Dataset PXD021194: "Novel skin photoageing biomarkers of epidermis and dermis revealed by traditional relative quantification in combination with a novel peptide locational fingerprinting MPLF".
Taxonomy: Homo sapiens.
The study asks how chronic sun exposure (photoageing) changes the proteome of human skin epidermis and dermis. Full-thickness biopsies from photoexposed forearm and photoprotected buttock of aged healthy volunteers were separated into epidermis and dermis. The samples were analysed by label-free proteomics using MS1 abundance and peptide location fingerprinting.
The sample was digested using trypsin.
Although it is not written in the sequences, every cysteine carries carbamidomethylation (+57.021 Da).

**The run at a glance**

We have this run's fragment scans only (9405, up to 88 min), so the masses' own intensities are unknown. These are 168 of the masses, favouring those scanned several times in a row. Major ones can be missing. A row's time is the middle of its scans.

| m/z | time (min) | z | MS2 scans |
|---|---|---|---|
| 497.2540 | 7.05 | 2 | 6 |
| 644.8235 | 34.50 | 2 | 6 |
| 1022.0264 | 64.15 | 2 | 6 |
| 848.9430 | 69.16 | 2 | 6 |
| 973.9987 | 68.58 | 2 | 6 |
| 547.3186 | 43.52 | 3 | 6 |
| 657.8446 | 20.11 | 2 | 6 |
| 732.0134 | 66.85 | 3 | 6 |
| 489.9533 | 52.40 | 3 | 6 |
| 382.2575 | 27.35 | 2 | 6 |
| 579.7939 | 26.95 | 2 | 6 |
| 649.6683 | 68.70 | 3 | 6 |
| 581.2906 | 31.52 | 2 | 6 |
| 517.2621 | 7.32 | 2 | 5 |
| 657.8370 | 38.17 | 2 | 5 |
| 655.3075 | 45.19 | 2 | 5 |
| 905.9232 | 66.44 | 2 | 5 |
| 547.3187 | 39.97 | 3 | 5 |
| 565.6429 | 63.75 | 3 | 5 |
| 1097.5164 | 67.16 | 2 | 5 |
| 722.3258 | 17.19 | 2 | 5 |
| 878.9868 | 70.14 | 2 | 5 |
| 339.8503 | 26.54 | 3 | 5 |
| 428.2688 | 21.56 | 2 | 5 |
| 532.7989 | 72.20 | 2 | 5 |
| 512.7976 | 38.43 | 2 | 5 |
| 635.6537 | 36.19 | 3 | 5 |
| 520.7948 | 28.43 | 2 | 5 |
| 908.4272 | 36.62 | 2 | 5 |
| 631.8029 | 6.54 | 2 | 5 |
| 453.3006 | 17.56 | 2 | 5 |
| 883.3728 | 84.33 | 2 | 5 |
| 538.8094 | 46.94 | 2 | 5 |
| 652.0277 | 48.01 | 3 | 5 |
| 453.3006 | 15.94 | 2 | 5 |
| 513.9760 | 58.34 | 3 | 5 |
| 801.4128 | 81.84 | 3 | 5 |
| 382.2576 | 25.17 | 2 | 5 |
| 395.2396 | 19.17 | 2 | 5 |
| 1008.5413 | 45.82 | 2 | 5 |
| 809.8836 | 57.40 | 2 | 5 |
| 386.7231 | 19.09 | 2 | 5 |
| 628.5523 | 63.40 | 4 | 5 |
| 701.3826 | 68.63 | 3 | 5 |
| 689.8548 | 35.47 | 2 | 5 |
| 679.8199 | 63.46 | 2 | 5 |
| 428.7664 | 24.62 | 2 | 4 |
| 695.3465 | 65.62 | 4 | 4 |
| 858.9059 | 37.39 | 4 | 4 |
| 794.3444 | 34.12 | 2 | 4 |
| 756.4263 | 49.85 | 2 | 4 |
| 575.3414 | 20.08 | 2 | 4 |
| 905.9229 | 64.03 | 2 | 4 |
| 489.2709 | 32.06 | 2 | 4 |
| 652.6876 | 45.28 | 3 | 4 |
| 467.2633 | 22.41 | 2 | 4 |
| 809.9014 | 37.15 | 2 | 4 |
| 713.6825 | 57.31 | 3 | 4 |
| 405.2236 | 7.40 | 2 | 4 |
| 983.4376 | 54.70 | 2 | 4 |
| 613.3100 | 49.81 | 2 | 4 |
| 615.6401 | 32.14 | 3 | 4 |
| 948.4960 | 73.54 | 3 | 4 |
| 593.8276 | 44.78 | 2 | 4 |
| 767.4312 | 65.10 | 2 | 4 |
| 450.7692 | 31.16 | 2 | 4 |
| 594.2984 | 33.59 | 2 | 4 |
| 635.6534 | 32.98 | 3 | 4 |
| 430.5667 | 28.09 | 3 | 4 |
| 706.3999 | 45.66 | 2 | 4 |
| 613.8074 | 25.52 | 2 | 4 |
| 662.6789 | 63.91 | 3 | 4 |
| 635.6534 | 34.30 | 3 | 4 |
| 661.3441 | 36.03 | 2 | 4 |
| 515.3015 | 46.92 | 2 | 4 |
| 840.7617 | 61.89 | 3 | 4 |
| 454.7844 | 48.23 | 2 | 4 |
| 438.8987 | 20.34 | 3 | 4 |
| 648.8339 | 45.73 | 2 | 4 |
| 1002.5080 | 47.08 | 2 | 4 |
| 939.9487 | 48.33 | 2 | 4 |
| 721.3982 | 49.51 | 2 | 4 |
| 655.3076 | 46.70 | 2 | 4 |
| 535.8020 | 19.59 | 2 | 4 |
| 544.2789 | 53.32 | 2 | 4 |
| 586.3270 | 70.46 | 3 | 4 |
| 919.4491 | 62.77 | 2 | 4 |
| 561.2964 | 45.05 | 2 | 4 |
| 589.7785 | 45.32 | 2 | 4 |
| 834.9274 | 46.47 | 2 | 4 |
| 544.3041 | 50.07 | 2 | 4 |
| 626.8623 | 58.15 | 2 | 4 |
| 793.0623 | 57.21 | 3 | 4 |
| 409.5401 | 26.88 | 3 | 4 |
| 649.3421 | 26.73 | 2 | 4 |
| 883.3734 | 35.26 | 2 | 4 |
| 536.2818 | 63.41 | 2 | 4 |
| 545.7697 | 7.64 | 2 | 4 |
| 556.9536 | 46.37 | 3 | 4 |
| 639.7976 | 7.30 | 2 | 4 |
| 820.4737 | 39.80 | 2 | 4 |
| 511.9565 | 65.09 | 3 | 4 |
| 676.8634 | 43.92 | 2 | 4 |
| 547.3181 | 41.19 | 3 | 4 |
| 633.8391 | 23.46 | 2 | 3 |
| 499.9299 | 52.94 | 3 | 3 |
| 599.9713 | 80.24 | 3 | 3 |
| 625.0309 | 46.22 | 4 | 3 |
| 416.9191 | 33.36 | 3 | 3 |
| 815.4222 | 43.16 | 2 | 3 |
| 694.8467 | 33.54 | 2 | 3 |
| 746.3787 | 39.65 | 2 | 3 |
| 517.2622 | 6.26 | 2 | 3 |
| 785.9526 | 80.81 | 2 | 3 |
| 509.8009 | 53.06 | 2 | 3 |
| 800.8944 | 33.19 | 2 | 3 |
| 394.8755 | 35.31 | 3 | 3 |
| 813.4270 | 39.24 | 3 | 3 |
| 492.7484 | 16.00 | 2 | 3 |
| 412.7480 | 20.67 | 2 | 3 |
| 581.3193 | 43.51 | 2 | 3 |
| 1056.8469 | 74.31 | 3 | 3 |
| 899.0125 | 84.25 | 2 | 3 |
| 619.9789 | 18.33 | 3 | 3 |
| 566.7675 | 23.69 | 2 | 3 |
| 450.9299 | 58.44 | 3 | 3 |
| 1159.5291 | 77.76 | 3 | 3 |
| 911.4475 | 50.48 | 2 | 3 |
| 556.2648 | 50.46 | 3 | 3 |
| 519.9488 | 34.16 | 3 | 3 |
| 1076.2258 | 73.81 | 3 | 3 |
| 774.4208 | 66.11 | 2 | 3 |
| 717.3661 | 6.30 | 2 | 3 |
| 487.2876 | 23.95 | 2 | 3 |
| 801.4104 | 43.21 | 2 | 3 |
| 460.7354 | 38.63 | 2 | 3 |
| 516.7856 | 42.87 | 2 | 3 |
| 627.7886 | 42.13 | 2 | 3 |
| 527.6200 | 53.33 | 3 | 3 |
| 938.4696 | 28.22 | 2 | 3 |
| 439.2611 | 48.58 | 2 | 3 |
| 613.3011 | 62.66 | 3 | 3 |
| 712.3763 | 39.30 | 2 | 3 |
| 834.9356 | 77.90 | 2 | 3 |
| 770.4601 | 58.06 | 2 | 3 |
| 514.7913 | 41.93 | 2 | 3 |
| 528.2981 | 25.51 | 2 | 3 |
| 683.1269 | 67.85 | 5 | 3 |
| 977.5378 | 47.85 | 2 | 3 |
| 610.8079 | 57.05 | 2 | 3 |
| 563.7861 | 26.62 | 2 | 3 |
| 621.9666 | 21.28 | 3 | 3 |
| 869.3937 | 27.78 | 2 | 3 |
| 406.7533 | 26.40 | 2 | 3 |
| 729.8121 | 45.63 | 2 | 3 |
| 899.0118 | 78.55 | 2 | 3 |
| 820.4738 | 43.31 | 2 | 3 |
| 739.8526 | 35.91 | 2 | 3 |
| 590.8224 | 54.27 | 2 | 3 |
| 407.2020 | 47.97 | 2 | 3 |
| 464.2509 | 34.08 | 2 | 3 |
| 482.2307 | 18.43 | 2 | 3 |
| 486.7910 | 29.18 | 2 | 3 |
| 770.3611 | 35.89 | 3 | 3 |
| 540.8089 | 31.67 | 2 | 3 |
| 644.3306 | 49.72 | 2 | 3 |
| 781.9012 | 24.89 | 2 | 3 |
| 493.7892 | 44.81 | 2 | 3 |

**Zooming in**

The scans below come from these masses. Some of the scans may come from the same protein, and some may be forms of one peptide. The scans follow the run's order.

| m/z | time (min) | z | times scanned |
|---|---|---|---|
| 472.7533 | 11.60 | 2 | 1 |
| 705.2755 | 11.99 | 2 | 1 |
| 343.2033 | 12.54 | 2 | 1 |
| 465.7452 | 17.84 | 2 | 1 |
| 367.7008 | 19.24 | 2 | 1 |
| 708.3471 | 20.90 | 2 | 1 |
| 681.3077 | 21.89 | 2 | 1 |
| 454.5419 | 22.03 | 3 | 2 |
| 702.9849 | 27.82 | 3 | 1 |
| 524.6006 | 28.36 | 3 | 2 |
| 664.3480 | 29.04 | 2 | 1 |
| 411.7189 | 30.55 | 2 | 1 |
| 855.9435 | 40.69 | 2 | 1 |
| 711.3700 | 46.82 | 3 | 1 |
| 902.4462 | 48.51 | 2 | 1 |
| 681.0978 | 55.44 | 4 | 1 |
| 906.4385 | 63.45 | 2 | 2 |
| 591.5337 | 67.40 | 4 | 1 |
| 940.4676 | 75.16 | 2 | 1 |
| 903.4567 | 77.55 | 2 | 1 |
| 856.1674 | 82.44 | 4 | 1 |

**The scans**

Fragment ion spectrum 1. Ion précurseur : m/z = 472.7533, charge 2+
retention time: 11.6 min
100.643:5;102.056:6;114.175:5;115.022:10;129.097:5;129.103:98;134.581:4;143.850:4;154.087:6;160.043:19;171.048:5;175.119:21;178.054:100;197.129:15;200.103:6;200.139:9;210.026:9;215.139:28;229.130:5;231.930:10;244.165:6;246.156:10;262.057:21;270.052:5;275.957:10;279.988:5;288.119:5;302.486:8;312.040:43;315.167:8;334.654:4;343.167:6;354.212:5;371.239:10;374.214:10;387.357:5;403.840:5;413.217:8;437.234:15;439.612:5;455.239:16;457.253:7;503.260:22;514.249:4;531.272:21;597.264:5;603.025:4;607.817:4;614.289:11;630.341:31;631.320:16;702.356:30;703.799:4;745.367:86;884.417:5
Potential peptides: {"AKDVCPVR": "99%"}
Source protein: Fibroleukin (FGL2, Q14314)
Ion assignments:
175.119  y1
200.139  b2
315.167  b3
354.212  y3-NH3
371.239  y3
437.234  y7²⁺
514.249  y4-NH3
531.272  y4
630.341  y5
745.367  y6

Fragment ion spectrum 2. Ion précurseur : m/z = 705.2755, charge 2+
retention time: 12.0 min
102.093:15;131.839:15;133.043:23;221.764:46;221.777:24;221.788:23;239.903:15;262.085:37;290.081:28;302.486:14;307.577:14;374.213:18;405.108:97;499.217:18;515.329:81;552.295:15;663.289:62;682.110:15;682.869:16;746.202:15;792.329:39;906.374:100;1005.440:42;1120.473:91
Potential peptides: {"CEDVNECEAQR": "99%"}
Source protein: Fibulin-2 (FBLN2, P98095)
Ion assignments:
133.043  a1
262.085  a2
290.081  b2
374.213  y3
405.108  b3
663.289  y5
792.329  y6
906.374  y7
1005.440  y8
1120.473  y9

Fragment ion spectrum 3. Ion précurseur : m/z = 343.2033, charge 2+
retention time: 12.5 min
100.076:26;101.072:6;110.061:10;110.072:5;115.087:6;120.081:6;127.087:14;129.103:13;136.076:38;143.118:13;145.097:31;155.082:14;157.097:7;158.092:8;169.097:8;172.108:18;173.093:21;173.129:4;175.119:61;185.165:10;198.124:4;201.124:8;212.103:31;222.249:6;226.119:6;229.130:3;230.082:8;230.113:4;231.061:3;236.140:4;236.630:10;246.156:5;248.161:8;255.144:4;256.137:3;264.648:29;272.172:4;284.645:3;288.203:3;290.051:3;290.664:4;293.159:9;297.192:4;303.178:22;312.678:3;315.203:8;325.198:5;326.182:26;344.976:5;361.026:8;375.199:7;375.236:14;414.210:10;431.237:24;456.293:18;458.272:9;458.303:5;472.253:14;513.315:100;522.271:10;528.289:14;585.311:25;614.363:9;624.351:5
Potential peptides: {"ATGIPAR": "95%"}
Source protein: Immunoglobulin kappa variable 3D-11 (IGKV3D-11, A0A0A0MRZ8) (or a close relative)
Ion assignments:
145.097  a2
155.082  b2-H2O
158.092  y1-NH3
169.097  internal PA
173.093  b2
175.119  y1
212.103  b3-H2O
229.130  y2-NH3
230.113  b3
246.156  y2
325.198  y3-H2O
326.182  y3-NH3
456.293  y4
513.315  y5
614.363  y6

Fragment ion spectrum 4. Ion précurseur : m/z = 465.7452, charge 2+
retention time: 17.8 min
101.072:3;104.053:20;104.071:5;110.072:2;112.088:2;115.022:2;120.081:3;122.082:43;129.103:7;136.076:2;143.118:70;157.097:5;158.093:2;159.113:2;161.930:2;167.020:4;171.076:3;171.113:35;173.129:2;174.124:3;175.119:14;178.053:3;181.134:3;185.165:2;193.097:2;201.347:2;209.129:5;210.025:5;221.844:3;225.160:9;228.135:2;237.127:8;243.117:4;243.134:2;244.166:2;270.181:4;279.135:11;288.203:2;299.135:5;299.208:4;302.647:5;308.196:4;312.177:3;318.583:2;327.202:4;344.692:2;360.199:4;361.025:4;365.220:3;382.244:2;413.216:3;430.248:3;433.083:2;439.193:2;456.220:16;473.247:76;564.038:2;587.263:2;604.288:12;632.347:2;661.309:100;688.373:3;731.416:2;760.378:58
Potential peptides: {"GIVGMP[Oxidation]GQR": "99%"}
Source protein: Collagen alpha-2(V) chain (COL5A2, P05997)
Ion assignments:
101.072  immonium Q
104.053  immonium M
112.088  immonium R-NH3
129.103  internal VG-CO
143.118  a2
157.097  internal VG
158.093  y1-NH3
171.076  internal P[Oxidation]G
171.113  b2
175.119  y1
237.127  y4²⁺
270.181  b3
299.135  internal P[Oxidation]GQ
299.208  a4
302.647  y5²⁺
327.202  b4
360.199  y3
456.220  y4-NH3
473.247  y4
587.263  y5-NH3
604.288  y5
661.309  y6
760.378  y7

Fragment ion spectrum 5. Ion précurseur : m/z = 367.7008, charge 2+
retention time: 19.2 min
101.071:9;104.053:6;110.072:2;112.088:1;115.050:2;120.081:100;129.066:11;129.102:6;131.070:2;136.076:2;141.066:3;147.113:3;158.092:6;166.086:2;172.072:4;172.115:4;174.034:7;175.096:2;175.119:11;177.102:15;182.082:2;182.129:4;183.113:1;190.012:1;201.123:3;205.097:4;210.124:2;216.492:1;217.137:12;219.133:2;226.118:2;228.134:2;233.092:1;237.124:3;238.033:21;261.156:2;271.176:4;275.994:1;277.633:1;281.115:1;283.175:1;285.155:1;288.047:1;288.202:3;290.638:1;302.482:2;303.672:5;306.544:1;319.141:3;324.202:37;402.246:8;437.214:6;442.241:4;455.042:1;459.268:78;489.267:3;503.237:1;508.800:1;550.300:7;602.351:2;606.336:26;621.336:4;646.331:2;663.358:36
Potential peptides: {"AGFGNLR": "99%"}
Source protein: Fibroleukin (FGL2, Q14314) (or a close relative)
Ion assignments:
101.071  a2
112.088  immonium R-NH3
120.081  immonium F
129.066  b2
158.092  y1-NH3
172.072  internal GN
175.119  y1
177.102  internal GF-CO
205.097  internal GF
228.134  internal NL
271.176  y2-NH3
285.155  internal GNL
288.202  y2
303.672  y5²⁺
319.141  internal FGN
402.246  y3
442.241  y4-NH3
459.268  y4
606.336  y5
646.331  y6-NH3
663.358  y6

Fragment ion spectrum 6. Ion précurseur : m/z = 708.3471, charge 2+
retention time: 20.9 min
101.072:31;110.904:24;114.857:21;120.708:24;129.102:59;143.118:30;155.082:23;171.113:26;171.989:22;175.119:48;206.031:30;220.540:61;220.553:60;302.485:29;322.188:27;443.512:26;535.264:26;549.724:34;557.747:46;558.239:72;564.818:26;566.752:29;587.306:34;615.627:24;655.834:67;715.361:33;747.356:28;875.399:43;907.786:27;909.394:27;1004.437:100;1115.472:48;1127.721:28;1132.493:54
Potential peptides: {"LGIQECQHQFR": "50%", "IGIQECQHQFR": "50%"}
Leucine and isoleucine cannot be told apart here.
Source protein: Proto-oncogene Wnt-3 (WNT3, P56703) (or a close relative)
Ion assignments, assuming the first:
101.072  immonium Q
143.118  a2
171.113  b2
175.119  y1
322.188  y2
557.747  y8-H2O²⁺
558.239  y8-NH3²⁺
566.752  y8²⁺
587.306  y4
715.361  y5
875.399  y6
1004.437  y7
1115.472  y8-NH3
1132.493  y8

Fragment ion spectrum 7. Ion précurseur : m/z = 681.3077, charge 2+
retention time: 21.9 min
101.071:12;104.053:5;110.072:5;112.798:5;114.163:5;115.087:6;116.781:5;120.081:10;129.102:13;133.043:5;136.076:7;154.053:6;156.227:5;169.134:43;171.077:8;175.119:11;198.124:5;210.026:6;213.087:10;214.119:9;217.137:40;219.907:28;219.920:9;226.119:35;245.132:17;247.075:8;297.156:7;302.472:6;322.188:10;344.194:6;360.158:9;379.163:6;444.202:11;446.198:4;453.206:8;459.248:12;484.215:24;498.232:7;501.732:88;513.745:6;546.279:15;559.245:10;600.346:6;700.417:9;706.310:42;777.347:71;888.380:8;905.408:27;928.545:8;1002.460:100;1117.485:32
Potential peptides: {"LMDPQACSHFR": "99%"}
Source protein: Chymase (CMA1, P23946)
Ion assignments:
101.071  immonium Q
104.053  immonium M
110.072  immonium H
120.081  immonium F
133.043  immonium C(cam)
175.119  y1
198.124  internal PQ-CO
213.087  internal DP
217.137  a2
226.119  internal PQ
245.132  b2
247.075  internal MD
297.156  internal PQA
322.188  y2
360.158  b3
444.202  y7-H2O²⁺
453.206  y7²⁺
459.248  y3
501.732  y8²⁺
546.279  y4
559.245  y9²⁺
706.310  y5
777.347  y6
888.380  y7-NH3
905.408  y7
1002.460  y8
1117.485  y9

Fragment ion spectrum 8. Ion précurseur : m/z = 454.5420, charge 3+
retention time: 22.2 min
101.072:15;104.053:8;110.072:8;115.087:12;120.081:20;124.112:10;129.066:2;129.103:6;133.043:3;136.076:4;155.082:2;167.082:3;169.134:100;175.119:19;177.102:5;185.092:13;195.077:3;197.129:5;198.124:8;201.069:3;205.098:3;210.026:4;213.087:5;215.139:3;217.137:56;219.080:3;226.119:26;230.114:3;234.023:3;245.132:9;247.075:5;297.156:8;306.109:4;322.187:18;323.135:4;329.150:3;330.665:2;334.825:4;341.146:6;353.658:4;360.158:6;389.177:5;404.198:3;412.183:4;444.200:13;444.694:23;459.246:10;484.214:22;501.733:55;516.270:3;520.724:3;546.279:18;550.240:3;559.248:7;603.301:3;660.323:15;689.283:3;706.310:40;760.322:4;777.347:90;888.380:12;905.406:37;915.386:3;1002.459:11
Same neutral mass as scan 7, at another charge and at about the same time. Shared peaks include scan 7's y3, y4, y5, y6, y7, y8, y8²⁺ and y9²⁺.
Potential peptides: {"LMDPQACSHFR": "99%"}
Source protein: Chymase (CMA1, P23946)
Ion assignments:
101.072  immonium Q
104.053  immonium M
110.072  immonium H
120.081  immonium F
133.043  immonium C(cam)
175.119  y1
185.092  internal DP-CO
198.124  internal PQ-CO
213.087  internal DP
217.137  a2
219.080  internal MD-CO
226.119  internal PQ
245.132  b2
247.075  internal MD
297.156  internal PQA
322.187  y2
334.825  y8³⁺
341.146  internal DPQ
353.658  y5²⁺
360.158  b3
389.177  y6²⁺
412.183  internal DPQA
444.200  y7-H2O²⁺
444.694  y7-NH3²⁺
459.246  y3
501.733  y8²⁺
520.724  b9²⁺
546.279  y4
550.240  y9-H2O²⁺
559.248  y9²⁺
689.283  y5-NH3
706.310  y5
760.322  y6-NH3
777.347  y6
888.380  y7-NH3
905.406  y7
1002.459  y8

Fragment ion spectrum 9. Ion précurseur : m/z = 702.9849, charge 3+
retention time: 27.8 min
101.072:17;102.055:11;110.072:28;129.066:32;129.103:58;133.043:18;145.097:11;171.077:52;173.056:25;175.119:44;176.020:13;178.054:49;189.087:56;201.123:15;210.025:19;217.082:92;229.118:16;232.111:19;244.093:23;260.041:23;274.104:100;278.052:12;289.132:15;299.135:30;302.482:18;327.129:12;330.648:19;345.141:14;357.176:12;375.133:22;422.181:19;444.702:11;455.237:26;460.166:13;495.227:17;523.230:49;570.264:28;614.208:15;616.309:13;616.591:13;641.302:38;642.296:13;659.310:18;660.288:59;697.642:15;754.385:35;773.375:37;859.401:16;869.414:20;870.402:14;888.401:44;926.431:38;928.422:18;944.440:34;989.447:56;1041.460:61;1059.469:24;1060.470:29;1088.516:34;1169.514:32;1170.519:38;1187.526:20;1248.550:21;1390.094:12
Potential peptides: {"KCVDINECVTDLHTCSR": "99%"}
Source protein: a variant or close relative of Fibulin-2 (FBLN2, P98095)
Ion assignments:
102.055  immonium E
110.072  immonium H
133.043  immonium C(cam)
175.119  y1
289.132  b2
330.648  y5²⁺
357.176  internal INE
375.133  internal CVD
422.181  y3
444.702  y7²⁺
495.227  y8²⁺
523.230  y4
616.309  b5
660.288  y5
773.375  y6
859.401  b7
888.401  y7
989.447  y8
1088.516  y9
1248.550  y10

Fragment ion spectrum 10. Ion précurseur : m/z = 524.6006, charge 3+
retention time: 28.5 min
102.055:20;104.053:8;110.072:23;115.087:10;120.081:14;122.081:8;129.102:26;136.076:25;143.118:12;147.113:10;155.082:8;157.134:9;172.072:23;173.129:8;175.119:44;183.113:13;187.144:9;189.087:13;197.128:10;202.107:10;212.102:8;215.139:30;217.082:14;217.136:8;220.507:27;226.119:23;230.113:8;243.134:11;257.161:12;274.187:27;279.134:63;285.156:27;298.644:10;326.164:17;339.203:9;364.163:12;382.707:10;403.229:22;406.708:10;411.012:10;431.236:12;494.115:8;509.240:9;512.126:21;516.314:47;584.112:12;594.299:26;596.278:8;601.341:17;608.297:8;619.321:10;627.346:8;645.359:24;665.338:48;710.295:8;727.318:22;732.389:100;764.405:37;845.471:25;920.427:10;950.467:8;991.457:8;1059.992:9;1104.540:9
Potential peptides: {"NKHESMISELEVR": "99%"}
Source protein: Myosin-11 (MYH11, P35749)
Ion assignments:
102.055  immonium E
104.053  immonium M
110.072  immonium H
175.119  y1
189.087  internal ES-CO
215.139  internal EL-CO
217.082  internal ES
226.119  b2-NH3
243.134  internal EL
257.161  y2-NH3
274.187  y2
298.644  b5²⁺
364.163  b6²⁺
403.229  y3
509.240  b4
516.314  y4
596.278  b5
627.346  y5-H2O
645.359  y5
710.295  b6-NH3
727.318  b6
732.389  y6
845.471  y7

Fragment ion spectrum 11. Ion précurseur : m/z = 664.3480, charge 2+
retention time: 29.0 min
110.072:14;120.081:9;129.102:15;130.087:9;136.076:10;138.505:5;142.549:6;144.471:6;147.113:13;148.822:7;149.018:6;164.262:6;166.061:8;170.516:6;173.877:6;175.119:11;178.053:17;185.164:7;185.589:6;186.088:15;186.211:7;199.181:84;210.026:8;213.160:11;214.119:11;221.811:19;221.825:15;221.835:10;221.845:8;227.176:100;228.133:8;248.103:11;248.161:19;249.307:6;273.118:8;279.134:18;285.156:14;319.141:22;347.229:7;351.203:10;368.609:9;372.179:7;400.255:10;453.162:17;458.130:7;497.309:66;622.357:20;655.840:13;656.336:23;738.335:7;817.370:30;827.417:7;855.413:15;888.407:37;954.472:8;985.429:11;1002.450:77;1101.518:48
Potential peptides: {"ILVNACCPGPVK": "99%"}
Source protein: Carbonyl reductase [NADPH] 3 (CBR3, O75828)
Ion assignments:
129.102  y1-H2O
130.087  y1-NH3
147.113  y1
185.164  internal LV-CO
186.088  internal NA
199.181  a2
213.160  internal LV
214.119  internal VN
227.176  b2
285.156  internal VNA
351.203  internal PGPV
400.255  y4
497.309  y5
655.840  precursor-NH3²⁺
817.370  y7
888.407  y8
985.429  y9-NH3
1002.450  y9
1101.518  y10

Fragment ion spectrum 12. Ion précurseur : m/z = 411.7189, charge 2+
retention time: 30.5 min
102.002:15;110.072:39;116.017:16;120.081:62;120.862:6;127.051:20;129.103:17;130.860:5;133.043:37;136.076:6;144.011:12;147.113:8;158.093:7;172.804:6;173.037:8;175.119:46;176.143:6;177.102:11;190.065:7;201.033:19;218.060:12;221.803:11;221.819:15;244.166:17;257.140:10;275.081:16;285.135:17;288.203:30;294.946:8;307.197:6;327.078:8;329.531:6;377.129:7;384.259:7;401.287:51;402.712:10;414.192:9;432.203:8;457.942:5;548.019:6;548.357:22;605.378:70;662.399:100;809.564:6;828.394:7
Potential peptides: {"CGGFLIR": "98%"}
Source protein: Chymase (CMA1, P23946) (or a close relative)
Ion assignments:
120.081  immonium F
133.043  a1
158.093  y1-NH3
175.119  y1
190.065  a2
218.060  b2
275.081  b3
288.203  y2
384.259  y3-NH3
401.287  y3
402.712  precursor-H2O²⁺
548.357  y4
605.378  y5
662.399  y6

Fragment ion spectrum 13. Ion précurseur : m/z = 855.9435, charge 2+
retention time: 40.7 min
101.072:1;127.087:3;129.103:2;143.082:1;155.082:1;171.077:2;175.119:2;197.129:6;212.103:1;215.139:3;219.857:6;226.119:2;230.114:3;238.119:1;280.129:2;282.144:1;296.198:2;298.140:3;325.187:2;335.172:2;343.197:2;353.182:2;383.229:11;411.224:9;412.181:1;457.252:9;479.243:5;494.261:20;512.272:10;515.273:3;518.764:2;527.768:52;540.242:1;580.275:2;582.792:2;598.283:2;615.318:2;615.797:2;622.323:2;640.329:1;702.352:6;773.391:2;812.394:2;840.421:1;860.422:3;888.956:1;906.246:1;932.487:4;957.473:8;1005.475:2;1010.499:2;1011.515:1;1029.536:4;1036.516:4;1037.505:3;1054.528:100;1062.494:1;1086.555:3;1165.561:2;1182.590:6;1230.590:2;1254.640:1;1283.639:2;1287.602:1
Potential peptides: {"KQGSQAGPGPQLAQGMR": "60%"}
Source protein: Dynein axonemal assembly factor 8 (DNAAF8, Q8IYS4), if the peptide is right
Ion assignments:
175.119  y1
479.243  y9²⁺
518.764  b11²⁺
527.768  y10²⁺
957.473  y9
1036.516  b11
1037.505  y10-NH3
1054.528  y10
1165.561  y12-NH3
1182.590  y12

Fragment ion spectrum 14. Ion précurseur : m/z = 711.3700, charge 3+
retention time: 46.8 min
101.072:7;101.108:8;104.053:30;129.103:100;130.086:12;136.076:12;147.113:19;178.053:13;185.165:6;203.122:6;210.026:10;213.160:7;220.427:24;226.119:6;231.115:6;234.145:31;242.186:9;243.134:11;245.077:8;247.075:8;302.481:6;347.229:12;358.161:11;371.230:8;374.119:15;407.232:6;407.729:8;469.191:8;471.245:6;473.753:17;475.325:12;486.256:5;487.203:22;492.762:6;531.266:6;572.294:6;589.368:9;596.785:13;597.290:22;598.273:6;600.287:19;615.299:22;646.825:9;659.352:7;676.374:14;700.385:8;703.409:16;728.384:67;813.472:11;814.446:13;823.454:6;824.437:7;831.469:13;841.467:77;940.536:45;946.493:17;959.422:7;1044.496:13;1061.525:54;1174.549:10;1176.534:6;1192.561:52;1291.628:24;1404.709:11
Potential peptides: {"KLEDEILVMDDQNNKLSK": "99%"}
Source protein: Myosin-11 (MYH11, P35749)
Ion assignments:
101.072  immonium Q
101.108  a1
104.053  immonium M
129.103  y1-H2O
130.086  y1-NH3
147.113  y1
185.165  internal LV-CO
203.122  internal VM-CO
213.160  internal LV
231.115  internal VM
234.145  y2
242.186  b2
243.134  internal LE
245.077  internal ED
247.075  internal MD
347.229  y3
358.161  internal LED
371.230  b3
374.119  internal EDE
407.232  y7-H2O²⁺
407.729  y7-NH3²⁺
471.245  internal DEIL
473.753  y8²⁺
475.325  y4
486.256  b4
487.203  internal LEDE
531.266  y9²⁺
589.368  y5
596.785  y10²⁺
597.290  b5-H2O
598.273  b5-NH3
615.299  b5
700.385  a6
703.409  y6
728.384  b6
813.472  a7
814.446  y7-NH3
823.454  b7-H2O
824.437  b7-NH3
831.469  y7
841.467  b7
940.536  b8
946.493  y8
1044.496  y9-NH3
1061.525  y9
1174.549  y10-H2O
1192.561  y10
1291.628  y11
1404.709  y12

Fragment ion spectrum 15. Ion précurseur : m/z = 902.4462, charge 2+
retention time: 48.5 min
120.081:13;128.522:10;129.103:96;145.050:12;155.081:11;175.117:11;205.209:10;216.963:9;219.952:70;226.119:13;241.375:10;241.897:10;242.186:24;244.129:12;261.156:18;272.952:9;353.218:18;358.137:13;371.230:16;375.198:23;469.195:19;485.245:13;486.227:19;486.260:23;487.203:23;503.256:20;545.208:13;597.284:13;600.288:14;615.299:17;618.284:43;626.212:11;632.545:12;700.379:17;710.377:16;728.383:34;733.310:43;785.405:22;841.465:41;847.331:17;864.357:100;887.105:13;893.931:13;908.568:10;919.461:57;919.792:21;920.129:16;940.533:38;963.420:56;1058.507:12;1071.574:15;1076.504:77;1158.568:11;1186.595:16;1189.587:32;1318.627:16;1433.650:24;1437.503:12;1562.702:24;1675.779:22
Relative to scan 14, the neutral mass is about 328.21 Da lighter. Recurring here: scan 14's b2, b3, b4, b5, b6, b7 and b8. Shifted by that mass: that scan's y5 to 261.156 (y2 here), y6 to 375.198 (y3 here), y7 to 503.256 (y4 here), y8 to 618.284 (y5 here), y9 to 733.310 (y6 here).
Potential peptides: {"KLEDEILVMDDQNNK": "99%"}
Source protein: Myosin-11 (MYH11, P35749)
Ion assignments:
129.103  y1-H2O
242.186  b2
244.129  y2-NH3
261.156  y2
353.218  b3-H2O
358.137  internal DQN
371.230  b3
375.198  y3
485.245  y4-H2O
486.227  y4-NH3
486.260  b4
487.203  internal LEDE
503.256  y4
597.284  b5-H2O
615.299  b5
618.284  y5
710.377  b6-H2O
728.383  b6
733.310  y6
841.465  b7
847.331  y7-NH3
864.357  y7
893.931  precursor-NH3²⁺
940.533  b8
963.420  y8
1071.574  b9
1076.504  y9
1186.595  b10
1189.587  y10
1318.627  y11
1433.650  y12
1562.702  y13
1675.779  y14

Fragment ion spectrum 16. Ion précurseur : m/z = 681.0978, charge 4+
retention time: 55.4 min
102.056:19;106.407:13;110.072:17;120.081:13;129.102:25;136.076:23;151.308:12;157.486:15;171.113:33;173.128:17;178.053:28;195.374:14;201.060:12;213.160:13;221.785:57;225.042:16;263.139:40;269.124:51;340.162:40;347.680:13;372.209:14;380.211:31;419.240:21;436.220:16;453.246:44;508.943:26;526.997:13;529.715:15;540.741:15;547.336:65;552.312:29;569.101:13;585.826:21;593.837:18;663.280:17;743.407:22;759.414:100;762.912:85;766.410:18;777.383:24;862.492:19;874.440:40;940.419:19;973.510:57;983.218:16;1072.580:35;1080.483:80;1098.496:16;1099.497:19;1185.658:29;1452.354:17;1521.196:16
Potential peptides: {"VDVINFAQNKAM[Oxidation]KCLQNENLIDK": "50%"}
Source protein: Protein transport protein Sec16A (SEC16A, O15027), if the peptide is right
Ion assignments:
102.056  immonium E
120.081  immonium F
129.102  y1-H2O
759.414  b7
973.510  y8

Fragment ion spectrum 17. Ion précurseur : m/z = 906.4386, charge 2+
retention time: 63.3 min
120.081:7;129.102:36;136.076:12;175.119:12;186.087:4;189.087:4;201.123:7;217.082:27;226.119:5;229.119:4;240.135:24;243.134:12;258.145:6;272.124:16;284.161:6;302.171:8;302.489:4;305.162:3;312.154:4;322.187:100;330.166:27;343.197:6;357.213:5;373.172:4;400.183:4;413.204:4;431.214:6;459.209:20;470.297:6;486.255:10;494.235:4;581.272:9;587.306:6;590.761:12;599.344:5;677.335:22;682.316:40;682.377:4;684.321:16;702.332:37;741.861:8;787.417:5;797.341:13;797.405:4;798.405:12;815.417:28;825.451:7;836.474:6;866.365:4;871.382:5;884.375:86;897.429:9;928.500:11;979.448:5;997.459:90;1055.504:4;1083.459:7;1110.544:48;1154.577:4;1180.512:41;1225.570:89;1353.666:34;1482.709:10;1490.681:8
Potential peptides: {"TDLEKDIISDTSGDFR": "99%"}
Source protein: Annexin A2 (ANXA2, P07355) (or a close relative)
Ion assignments:
120.081  immonium F
175.119  y1
189.087  a2
217.082  b2
229.119  internal DL
240.135  internal EK-H2O
243.134  internal LE
258.145  internal EK
302.171  a3
305.162  y2-NH3
312.154  b3-H2O
322.187  y2
330.166  b3
357.213  internal KDI
373.172  internal EKD
459.209  b4
470.297  internal KDII
486.255  internal DLEK
494.235  y4
581.272  y5
587.306  b5
677.335  y12²⁺
682.316  y6
684.321  b6-H2O
702.332  b6
741.861  y13²⁺
787.417  a7
797.341  y7
797.405  b7-H2O
798.405  y14²⁺
815.417  b7
866.365  y8-H2O
884.375  y8
897.429  precursor-H2O²⁺
928.500  b8
979.448  y9-H2O
997.459  y9
1110.544  y10
1225.570  y11
1353.666  y12
1482.709  y13
1490.681  b14
Further peaks fit a co-eluting peptide: ISETSLPPDMYECLR (2+), giving b2 201.123, b4 431.214, y6 871.382, y8 1083.459, y9 1180.512

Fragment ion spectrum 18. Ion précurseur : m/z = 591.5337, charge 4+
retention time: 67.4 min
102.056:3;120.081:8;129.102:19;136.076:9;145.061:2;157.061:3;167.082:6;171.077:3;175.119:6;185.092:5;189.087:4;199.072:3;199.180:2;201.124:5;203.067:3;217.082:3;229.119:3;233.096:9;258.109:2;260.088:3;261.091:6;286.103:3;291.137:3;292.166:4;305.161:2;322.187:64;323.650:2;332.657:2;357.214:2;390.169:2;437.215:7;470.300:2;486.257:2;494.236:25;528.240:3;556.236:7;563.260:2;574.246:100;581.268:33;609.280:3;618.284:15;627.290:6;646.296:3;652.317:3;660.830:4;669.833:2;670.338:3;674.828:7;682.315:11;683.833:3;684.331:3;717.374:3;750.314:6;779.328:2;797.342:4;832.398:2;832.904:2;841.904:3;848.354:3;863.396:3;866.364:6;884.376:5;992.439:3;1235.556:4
Against scan 17, this peptide measures about 551.24 Da heavier. Recurring here: that scan's y1, y2, y4, y5, y6, y7 and y8.
Potential peptides: {"EMYKTDLEKDIISDTSGDFR": "99%"}
Source protein: Annexin A2 (ANXA2, P07355) (or a close relative)
Ion assignments:
102.056  a1
120.081  immonium F
136.076  immonium Y
145.061  internal SG
171.077  internal TS-H2O
175.119  y1
189.087  internal TS
199.072  internal TD-H2O
201.124  internal IS
203.067  internal SD
217.082  internal TD
229.119  internal DL
233.096  a2
260.088  internal SGD
261.091  b2
291.137  y5²⁺
292.166  internal YK
305.161  y2-NH3
322.187  y2
332.657  y6-H2O²⁺
357.214  internal KDI
390.169  y7-H2O²⁺
437.215  y3
470.300  internal KDII
486.257  internal DLEK
494.236  y4
563.260  y5-H2O
581.268  y5
618.284  b10-H2O²⁺
627.290  b10²⁺
674.828  b11-H2O²⁺
682.315  y6
683.833  b11²⁺
684.331  b11²⁺ isotope
750.314  b6-H2O
779.328  y7-H2O
797.342  y7
832.398  b14-H2O²⁺
832.904  b14-H2O²⁺ isotope
863.396  b7-H2O
866.364  y8-H2O
884.376  y8
992.439  b8-H2O
1235.556  b10-H2O

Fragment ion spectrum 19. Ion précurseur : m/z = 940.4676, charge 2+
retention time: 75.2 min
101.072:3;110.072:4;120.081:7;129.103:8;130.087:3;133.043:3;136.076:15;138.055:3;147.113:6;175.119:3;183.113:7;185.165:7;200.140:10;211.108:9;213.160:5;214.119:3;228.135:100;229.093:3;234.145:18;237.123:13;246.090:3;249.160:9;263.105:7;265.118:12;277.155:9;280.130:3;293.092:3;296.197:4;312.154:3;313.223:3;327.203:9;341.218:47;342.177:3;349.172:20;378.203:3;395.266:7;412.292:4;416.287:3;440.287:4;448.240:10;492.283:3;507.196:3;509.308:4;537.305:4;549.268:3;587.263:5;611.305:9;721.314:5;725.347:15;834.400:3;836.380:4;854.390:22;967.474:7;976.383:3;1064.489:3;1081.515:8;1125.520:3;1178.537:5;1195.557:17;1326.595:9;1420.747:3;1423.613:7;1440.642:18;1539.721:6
Potential peptides: {"LNLVNMNNIENYVDSK": "99%"}
Source protein: Fibroleukin (FGL2, Q14314)
Ion assignments:
129.103  y1-H2O
130.087  y1-NH3
136.076  immonium Y
147.113  y1
185.165  internal LV-CO
200.140  a2
211.108  b2-NH3
213.160  internal LV
214.119  internal VN
228.135  b2
229.093  internal NN
234.145  y2
246.090  internal NM
313.223  a3
327.203  internal NLV
341.218  b3
342.177  internal NNI
349.172  y3
412.292  a4
440.287  b4
448.240  y4
537.305  b5-NH3
611.305  y5
725.347  y6
836.380  y7-H2O
854.390  y7
967.474  y8
1064.489  y9-NH3
1081.515  y9
1178.537  y10-NH3
1195.557  y10
1326.595  y11
1423.613  y12-NH3
1440.642  y12
1539.721  y13

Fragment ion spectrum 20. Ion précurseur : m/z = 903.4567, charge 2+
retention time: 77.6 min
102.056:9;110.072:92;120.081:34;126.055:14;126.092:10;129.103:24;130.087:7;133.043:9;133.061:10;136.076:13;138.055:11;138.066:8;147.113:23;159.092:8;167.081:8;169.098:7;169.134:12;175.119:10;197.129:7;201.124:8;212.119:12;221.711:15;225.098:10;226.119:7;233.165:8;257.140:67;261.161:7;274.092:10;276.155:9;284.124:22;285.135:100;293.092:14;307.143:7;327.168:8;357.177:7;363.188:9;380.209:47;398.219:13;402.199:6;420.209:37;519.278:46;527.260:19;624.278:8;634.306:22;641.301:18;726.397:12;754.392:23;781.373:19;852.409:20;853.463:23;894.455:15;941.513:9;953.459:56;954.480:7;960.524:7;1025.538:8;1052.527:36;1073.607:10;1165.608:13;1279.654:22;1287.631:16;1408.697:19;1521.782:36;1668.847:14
Potential peptides: {"HFLENLVTAFDVGSEK": "99%"}
Source protein: Collagen alpha-1(XIV) chain (COL14A1, Q05707)
Ion assignments:
102.056  immonium E
110.072  immonium H
120.081  immonium F
129.103  y1-H2O
130.087  y1-NH3
147.113  y1
201.124  internal VT
233.165  internal FL-CO
257.140  a2
261.161  internal FL
276.155  y2
285.135  b2
357.177  internal LEN
363.188  y3
380.209  b3-H2O
398.219  b3
402.199  y4-H2O
420.209  y4
519.278  y5
527.260  b4
624.278  b5-NH3
634.306  y6
641.301  b5
726.397  a6
754.392  b6
781.373  y7
852.409  y8
853.463  b7
894.455  precursor-H2O²⁺
953.459  y9
1025.538  b9
1052.527  y10
1165.608  y11
1279.654  y12
1287.631  b11
1408.697  y13
1521.782  y14
1668.847  y15

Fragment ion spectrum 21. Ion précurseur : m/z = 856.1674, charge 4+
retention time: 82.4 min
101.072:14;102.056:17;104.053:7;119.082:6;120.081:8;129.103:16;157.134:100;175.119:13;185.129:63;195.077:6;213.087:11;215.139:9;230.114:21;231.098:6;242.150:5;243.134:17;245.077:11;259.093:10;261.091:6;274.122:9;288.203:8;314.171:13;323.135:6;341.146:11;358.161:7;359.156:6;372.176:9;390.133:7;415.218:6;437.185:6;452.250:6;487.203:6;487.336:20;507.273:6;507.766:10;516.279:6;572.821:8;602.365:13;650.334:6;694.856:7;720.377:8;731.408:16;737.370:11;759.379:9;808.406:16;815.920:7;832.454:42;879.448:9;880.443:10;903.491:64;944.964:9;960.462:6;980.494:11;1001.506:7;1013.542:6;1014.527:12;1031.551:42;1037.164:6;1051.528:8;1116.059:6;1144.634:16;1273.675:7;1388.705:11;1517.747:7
Potential peptides: {"ALETQMEEMKTQLEELEDELQATEDAKLR": "99%"}
Source protein: Myosin-11 (MYH11, P35749)
Ion assignments:
101.072  immonium Q
102.056  immonium E
104.053  immonium M
157.134  a2
175.119  y1
185.129  b2
213.087  internal ET-H2O
215.139  internal LE-CO
230.114  internal TQ
231.098  internal ET
242.150  internal QL
243.134  internal LE
245.077  internal ED
259.093  internal EE
261.091  internal ME
288.203  y2
314.171  b3
341.146  internal ETQ-H2O
358.161  internal LED
359.156  internal ETQ
372.176  internal LEE
390.133  internal MEE
415.218  b4
452.250  y8²⁺
487.203  internal ELED
487.336  y4
507.273  y9-H2O²⁺
507.766  y9-NH3²⁺
516.279  y9²⁺
572.821  y10²⁺
602.365  y5
694.856  y12²⁺
731.408  y6
759.379  y13²⁺
815.920  y14²⁺
832.454  y7
880.443  y15²⁺
903.491  y8
944.964  y16²⁺
960.462  y24³⁺
1001.506  y17²⁺
1013.542  y9-H2O
1014.527  y9-NH3
1031.551  y9
1116.059  y19²⁺
1144.634  y10
1273.675  y11
1388.705  y12
1517.747  y13

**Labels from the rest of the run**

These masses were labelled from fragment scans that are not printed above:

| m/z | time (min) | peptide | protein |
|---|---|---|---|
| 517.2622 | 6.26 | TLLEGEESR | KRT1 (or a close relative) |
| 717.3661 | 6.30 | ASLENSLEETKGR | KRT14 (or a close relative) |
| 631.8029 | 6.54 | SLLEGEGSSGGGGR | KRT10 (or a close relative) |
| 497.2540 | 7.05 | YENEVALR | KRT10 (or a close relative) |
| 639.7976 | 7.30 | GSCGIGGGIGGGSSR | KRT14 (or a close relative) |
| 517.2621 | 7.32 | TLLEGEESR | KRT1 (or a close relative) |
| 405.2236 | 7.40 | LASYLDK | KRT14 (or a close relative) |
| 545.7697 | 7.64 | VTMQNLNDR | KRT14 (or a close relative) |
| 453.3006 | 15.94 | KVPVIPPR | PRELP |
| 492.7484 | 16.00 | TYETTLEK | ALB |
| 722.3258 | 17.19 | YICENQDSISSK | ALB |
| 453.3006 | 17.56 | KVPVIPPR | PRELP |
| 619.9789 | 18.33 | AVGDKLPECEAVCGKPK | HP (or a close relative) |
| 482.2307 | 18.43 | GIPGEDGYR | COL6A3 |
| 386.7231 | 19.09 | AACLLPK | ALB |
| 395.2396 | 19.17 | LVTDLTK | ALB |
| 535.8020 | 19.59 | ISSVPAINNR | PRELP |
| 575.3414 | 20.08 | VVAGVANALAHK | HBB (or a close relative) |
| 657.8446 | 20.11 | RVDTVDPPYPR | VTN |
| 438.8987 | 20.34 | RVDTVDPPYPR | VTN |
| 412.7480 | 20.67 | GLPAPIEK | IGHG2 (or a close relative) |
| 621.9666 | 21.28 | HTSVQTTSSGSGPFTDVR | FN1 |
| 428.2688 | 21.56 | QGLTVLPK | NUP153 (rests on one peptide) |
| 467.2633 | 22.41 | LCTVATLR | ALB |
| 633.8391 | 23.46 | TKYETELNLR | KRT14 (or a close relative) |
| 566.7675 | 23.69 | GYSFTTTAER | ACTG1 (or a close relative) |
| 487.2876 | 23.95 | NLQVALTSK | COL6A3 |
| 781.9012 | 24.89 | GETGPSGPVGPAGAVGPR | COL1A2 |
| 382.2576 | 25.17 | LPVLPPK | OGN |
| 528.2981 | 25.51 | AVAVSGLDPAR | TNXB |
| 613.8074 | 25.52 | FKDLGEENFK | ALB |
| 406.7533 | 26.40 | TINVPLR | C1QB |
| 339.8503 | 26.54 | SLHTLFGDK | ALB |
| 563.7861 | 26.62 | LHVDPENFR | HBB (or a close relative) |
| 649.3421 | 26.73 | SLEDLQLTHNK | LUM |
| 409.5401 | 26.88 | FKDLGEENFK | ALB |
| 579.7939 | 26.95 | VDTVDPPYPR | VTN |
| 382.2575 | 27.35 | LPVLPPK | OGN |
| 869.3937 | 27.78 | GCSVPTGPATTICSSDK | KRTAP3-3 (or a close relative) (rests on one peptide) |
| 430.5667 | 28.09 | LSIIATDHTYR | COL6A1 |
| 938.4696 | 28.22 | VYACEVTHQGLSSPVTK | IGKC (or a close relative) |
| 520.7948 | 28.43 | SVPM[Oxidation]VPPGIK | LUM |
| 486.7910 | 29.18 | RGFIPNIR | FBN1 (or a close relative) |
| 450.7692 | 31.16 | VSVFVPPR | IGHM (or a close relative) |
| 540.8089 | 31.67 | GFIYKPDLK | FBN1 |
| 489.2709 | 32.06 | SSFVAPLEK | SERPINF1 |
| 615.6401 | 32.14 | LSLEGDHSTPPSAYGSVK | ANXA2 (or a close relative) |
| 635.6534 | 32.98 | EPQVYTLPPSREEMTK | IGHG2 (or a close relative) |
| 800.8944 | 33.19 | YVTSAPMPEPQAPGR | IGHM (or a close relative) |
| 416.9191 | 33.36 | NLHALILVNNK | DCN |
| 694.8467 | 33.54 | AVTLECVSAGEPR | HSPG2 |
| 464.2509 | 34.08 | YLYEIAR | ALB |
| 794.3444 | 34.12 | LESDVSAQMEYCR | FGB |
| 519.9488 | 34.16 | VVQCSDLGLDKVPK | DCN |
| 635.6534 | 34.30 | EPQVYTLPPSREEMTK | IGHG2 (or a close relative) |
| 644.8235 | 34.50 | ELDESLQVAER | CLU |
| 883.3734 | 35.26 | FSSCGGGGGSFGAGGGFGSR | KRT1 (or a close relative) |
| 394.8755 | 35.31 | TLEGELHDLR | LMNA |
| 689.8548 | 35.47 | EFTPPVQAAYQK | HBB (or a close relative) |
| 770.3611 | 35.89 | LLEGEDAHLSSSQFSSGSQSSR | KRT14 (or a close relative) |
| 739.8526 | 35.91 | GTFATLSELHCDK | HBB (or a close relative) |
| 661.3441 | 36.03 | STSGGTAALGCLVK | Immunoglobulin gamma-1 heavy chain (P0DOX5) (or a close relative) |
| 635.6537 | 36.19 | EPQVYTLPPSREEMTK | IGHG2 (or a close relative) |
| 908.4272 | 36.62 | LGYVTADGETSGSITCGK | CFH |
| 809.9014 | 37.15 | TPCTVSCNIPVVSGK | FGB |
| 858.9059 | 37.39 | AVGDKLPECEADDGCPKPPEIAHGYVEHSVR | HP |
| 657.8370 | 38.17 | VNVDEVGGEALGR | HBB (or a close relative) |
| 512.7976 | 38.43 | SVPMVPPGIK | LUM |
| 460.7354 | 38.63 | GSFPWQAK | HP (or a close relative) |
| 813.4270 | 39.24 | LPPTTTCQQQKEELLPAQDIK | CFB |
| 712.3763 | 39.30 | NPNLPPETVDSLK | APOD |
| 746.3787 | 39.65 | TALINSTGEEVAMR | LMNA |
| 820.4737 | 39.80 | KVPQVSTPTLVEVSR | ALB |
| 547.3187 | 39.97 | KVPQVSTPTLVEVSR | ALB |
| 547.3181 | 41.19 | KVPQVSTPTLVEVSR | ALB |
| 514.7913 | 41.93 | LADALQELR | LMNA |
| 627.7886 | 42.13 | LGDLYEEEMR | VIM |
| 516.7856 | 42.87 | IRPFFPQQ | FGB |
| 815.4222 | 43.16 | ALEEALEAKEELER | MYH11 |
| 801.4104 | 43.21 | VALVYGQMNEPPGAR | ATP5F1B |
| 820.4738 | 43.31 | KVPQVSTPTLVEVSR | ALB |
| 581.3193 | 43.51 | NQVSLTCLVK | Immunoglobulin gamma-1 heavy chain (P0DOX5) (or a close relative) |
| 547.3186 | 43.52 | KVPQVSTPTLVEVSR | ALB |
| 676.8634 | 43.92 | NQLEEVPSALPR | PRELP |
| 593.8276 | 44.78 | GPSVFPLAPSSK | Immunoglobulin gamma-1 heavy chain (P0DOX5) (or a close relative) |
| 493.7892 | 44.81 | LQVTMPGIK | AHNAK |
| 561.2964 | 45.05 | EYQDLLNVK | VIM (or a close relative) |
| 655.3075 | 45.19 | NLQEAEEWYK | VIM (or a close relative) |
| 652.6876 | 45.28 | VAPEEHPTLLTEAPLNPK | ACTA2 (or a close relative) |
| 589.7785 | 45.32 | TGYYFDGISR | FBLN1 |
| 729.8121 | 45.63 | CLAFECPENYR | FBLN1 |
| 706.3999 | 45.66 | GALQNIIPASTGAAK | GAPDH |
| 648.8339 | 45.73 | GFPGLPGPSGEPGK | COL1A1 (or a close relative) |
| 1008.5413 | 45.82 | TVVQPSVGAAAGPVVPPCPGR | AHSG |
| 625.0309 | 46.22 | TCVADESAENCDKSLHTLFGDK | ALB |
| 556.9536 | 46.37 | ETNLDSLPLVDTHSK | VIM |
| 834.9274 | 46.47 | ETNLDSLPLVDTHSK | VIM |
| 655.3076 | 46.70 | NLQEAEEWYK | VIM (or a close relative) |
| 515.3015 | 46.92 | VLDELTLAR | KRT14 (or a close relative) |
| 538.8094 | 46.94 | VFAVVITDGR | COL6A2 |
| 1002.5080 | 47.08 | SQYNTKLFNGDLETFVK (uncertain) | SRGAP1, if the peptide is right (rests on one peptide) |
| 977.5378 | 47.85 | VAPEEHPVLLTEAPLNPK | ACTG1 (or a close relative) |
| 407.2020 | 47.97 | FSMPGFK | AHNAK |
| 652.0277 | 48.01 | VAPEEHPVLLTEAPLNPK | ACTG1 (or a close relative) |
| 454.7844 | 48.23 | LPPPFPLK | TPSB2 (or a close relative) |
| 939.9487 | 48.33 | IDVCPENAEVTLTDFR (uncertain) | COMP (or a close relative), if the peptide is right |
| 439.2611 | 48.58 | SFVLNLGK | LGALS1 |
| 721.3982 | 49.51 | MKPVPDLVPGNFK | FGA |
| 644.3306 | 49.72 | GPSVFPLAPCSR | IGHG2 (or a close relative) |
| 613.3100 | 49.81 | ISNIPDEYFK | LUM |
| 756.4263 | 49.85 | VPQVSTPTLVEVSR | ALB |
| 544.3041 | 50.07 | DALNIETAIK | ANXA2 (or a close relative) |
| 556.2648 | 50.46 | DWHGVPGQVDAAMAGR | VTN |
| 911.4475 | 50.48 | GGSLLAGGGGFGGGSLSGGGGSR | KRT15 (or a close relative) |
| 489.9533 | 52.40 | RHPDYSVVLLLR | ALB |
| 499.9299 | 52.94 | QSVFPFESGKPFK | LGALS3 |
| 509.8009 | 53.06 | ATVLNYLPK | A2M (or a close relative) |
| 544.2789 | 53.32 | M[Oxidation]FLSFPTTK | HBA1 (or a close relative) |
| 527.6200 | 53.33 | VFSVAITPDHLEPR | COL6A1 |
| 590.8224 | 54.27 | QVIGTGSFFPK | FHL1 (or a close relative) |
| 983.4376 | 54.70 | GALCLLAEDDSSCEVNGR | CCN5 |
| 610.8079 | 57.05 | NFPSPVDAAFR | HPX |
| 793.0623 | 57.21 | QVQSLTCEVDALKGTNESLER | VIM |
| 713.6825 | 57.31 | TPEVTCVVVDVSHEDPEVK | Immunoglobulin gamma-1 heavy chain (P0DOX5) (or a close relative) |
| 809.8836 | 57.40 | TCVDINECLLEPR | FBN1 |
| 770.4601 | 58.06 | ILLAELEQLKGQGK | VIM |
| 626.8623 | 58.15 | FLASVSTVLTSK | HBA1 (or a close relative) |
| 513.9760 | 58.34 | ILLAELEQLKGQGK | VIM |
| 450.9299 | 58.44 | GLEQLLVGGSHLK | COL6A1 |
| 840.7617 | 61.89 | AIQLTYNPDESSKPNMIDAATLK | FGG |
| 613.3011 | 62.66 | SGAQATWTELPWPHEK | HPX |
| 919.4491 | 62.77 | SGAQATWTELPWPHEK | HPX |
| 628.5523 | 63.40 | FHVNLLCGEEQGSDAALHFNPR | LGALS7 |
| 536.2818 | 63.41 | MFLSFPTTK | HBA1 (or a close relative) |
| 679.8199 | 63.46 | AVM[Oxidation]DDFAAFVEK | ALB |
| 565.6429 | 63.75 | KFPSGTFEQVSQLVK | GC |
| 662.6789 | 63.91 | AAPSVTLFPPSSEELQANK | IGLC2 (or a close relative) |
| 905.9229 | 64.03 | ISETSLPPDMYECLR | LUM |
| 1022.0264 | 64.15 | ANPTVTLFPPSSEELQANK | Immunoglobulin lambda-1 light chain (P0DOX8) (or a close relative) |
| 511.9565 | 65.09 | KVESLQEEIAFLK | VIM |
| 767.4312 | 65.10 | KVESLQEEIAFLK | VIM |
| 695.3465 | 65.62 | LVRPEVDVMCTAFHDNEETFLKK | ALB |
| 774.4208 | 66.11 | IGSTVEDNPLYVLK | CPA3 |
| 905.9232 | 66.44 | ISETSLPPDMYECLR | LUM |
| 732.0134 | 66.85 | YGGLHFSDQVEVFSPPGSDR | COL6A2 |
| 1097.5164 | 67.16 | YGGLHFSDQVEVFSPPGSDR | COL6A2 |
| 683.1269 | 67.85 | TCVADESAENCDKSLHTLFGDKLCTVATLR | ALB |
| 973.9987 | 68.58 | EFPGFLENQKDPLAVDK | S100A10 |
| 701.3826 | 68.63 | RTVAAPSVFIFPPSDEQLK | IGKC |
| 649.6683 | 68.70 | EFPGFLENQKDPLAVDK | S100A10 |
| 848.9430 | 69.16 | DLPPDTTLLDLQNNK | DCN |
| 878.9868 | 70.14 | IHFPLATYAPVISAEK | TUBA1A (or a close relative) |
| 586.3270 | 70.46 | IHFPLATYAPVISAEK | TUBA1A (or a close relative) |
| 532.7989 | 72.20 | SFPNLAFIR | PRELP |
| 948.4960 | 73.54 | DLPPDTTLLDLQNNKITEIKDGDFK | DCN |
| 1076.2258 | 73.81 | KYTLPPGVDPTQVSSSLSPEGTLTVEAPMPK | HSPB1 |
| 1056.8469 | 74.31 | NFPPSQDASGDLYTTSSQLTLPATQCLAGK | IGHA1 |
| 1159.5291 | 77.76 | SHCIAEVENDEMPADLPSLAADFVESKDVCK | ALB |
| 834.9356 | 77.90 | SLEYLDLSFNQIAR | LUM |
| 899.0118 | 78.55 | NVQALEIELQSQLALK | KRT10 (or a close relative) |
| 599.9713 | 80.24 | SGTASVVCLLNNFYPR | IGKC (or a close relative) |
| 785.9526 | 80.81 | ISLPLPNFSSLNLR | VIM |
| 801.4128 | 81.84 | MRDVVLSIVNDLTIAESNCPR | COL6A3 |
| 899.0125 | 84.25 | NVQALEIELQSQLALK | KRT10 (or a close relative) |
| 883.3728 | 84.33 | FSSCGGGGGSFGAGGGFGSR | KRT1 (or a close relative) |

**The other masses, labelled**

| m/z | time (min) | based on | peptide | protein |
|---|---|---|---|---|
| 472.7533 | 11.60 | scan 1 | AKDVCPVR | FGL2 |
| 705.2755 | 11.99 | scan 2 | CEDVNECEAQR | FBLN2 |
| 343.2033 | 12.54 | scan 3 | ATGIPAR | IGKV3D-11 (or a close relative) |
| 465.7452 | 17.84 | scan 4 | GIVGMP[Oxidation]GQR | COL5A2 |
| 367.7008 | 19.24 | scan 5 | AGFGNLR | FGL2 (or a close relative) |
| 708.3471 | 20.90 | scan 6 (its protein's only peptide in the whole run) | LGIQECQHQFR (I or L uncertain) | WNT3 (or a close relative) (rests on one peptide) |
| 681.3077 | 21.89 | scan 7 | LMDPQACSHFR | CMA1 |
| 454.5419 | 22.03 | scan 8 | LMDPQACSHFR | CMA1 |
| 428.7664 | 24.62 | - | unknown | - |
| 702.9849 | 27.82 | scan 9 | KCVDINECVTDLHTCSR | a variant or close relative of FBLN2 |
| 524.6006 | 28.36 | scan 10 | NKHESMISELEVR | MYH11 |
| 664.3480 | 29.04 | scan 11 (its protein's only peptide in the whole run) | ILVNACCPGPVK | CBR3 (rests on one peptide) |
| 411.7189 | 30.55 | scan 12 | CGGFLIR | CMA1 (or a close relative) |
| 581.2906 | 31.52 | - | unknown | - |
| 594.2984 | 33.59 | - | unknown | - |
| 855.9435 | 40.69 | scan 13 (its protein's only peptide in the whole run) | KQGSQAGPGPQLAQGMR (uncertain) | DNAAF8, if the peptide is right (rests on one peptide) |
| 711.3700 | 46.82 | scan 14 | KLEDEILVMDDQNNKLSK | MYH11 |
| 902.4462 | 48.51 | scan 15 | KLEDEILVMDDQNNK | MYH11 |
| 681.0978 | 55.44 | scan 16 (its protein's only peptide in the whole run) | VDVINFAQNKAM[Oxidation]KCLQNENLIDK (uncertain) | SEC16A, if the peptide is right (rests on one peptide) |
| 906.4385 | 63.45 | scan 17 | TDLEKDIISDTSGDFR | ANXA2 (or a close relative) |
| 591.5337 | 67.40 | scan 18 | EMYKTDLEKDIISDTSGDFR | ANXA2 (or a close relative) |
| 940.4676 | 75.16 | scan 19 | LNLVNMNNIENYVDSK | FGL2 |
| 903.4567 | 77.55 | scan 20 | HFLENLVTAFDVGSEK | COL14A1 |
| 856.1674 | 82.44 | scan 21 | ALETQMEEMKTQLEELEDELQATEDAKLR | MYH11 |

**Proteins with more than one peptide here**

- Scans 1, 5 and 19: 3 peptides of Fibroleukin (FGL2, Q14314). These scans cover residues 35-42, 161-176 and 273-279 of its 439 residues. 1 of the peptides could also come from a close relative.
- Scans 2 and 9: 2 peptides of Fibulin-2 (FBLN2, P98095) or of its close relatives.
- Scans 7, 8 and 12: 2 peptides of Chymase (CMA1, P23946). These scans cover residues 51-57 and 169-179 of its 247 residues. 1 of the peptides could also come from a close relative.
- Scans 10, 14, 15 and 21: 4 peptides of Myosin-11 (MYH11, P35749). These scans cover residues 982-999, 1030-1042 and 1536-1564 of its 1972 residues.
- Scans 17 and 18: 2 peptides of Annexin A2 (ANXA2, P07355). These scans cover residues 149-168 of its 339 residues. Each could also come from a close relative.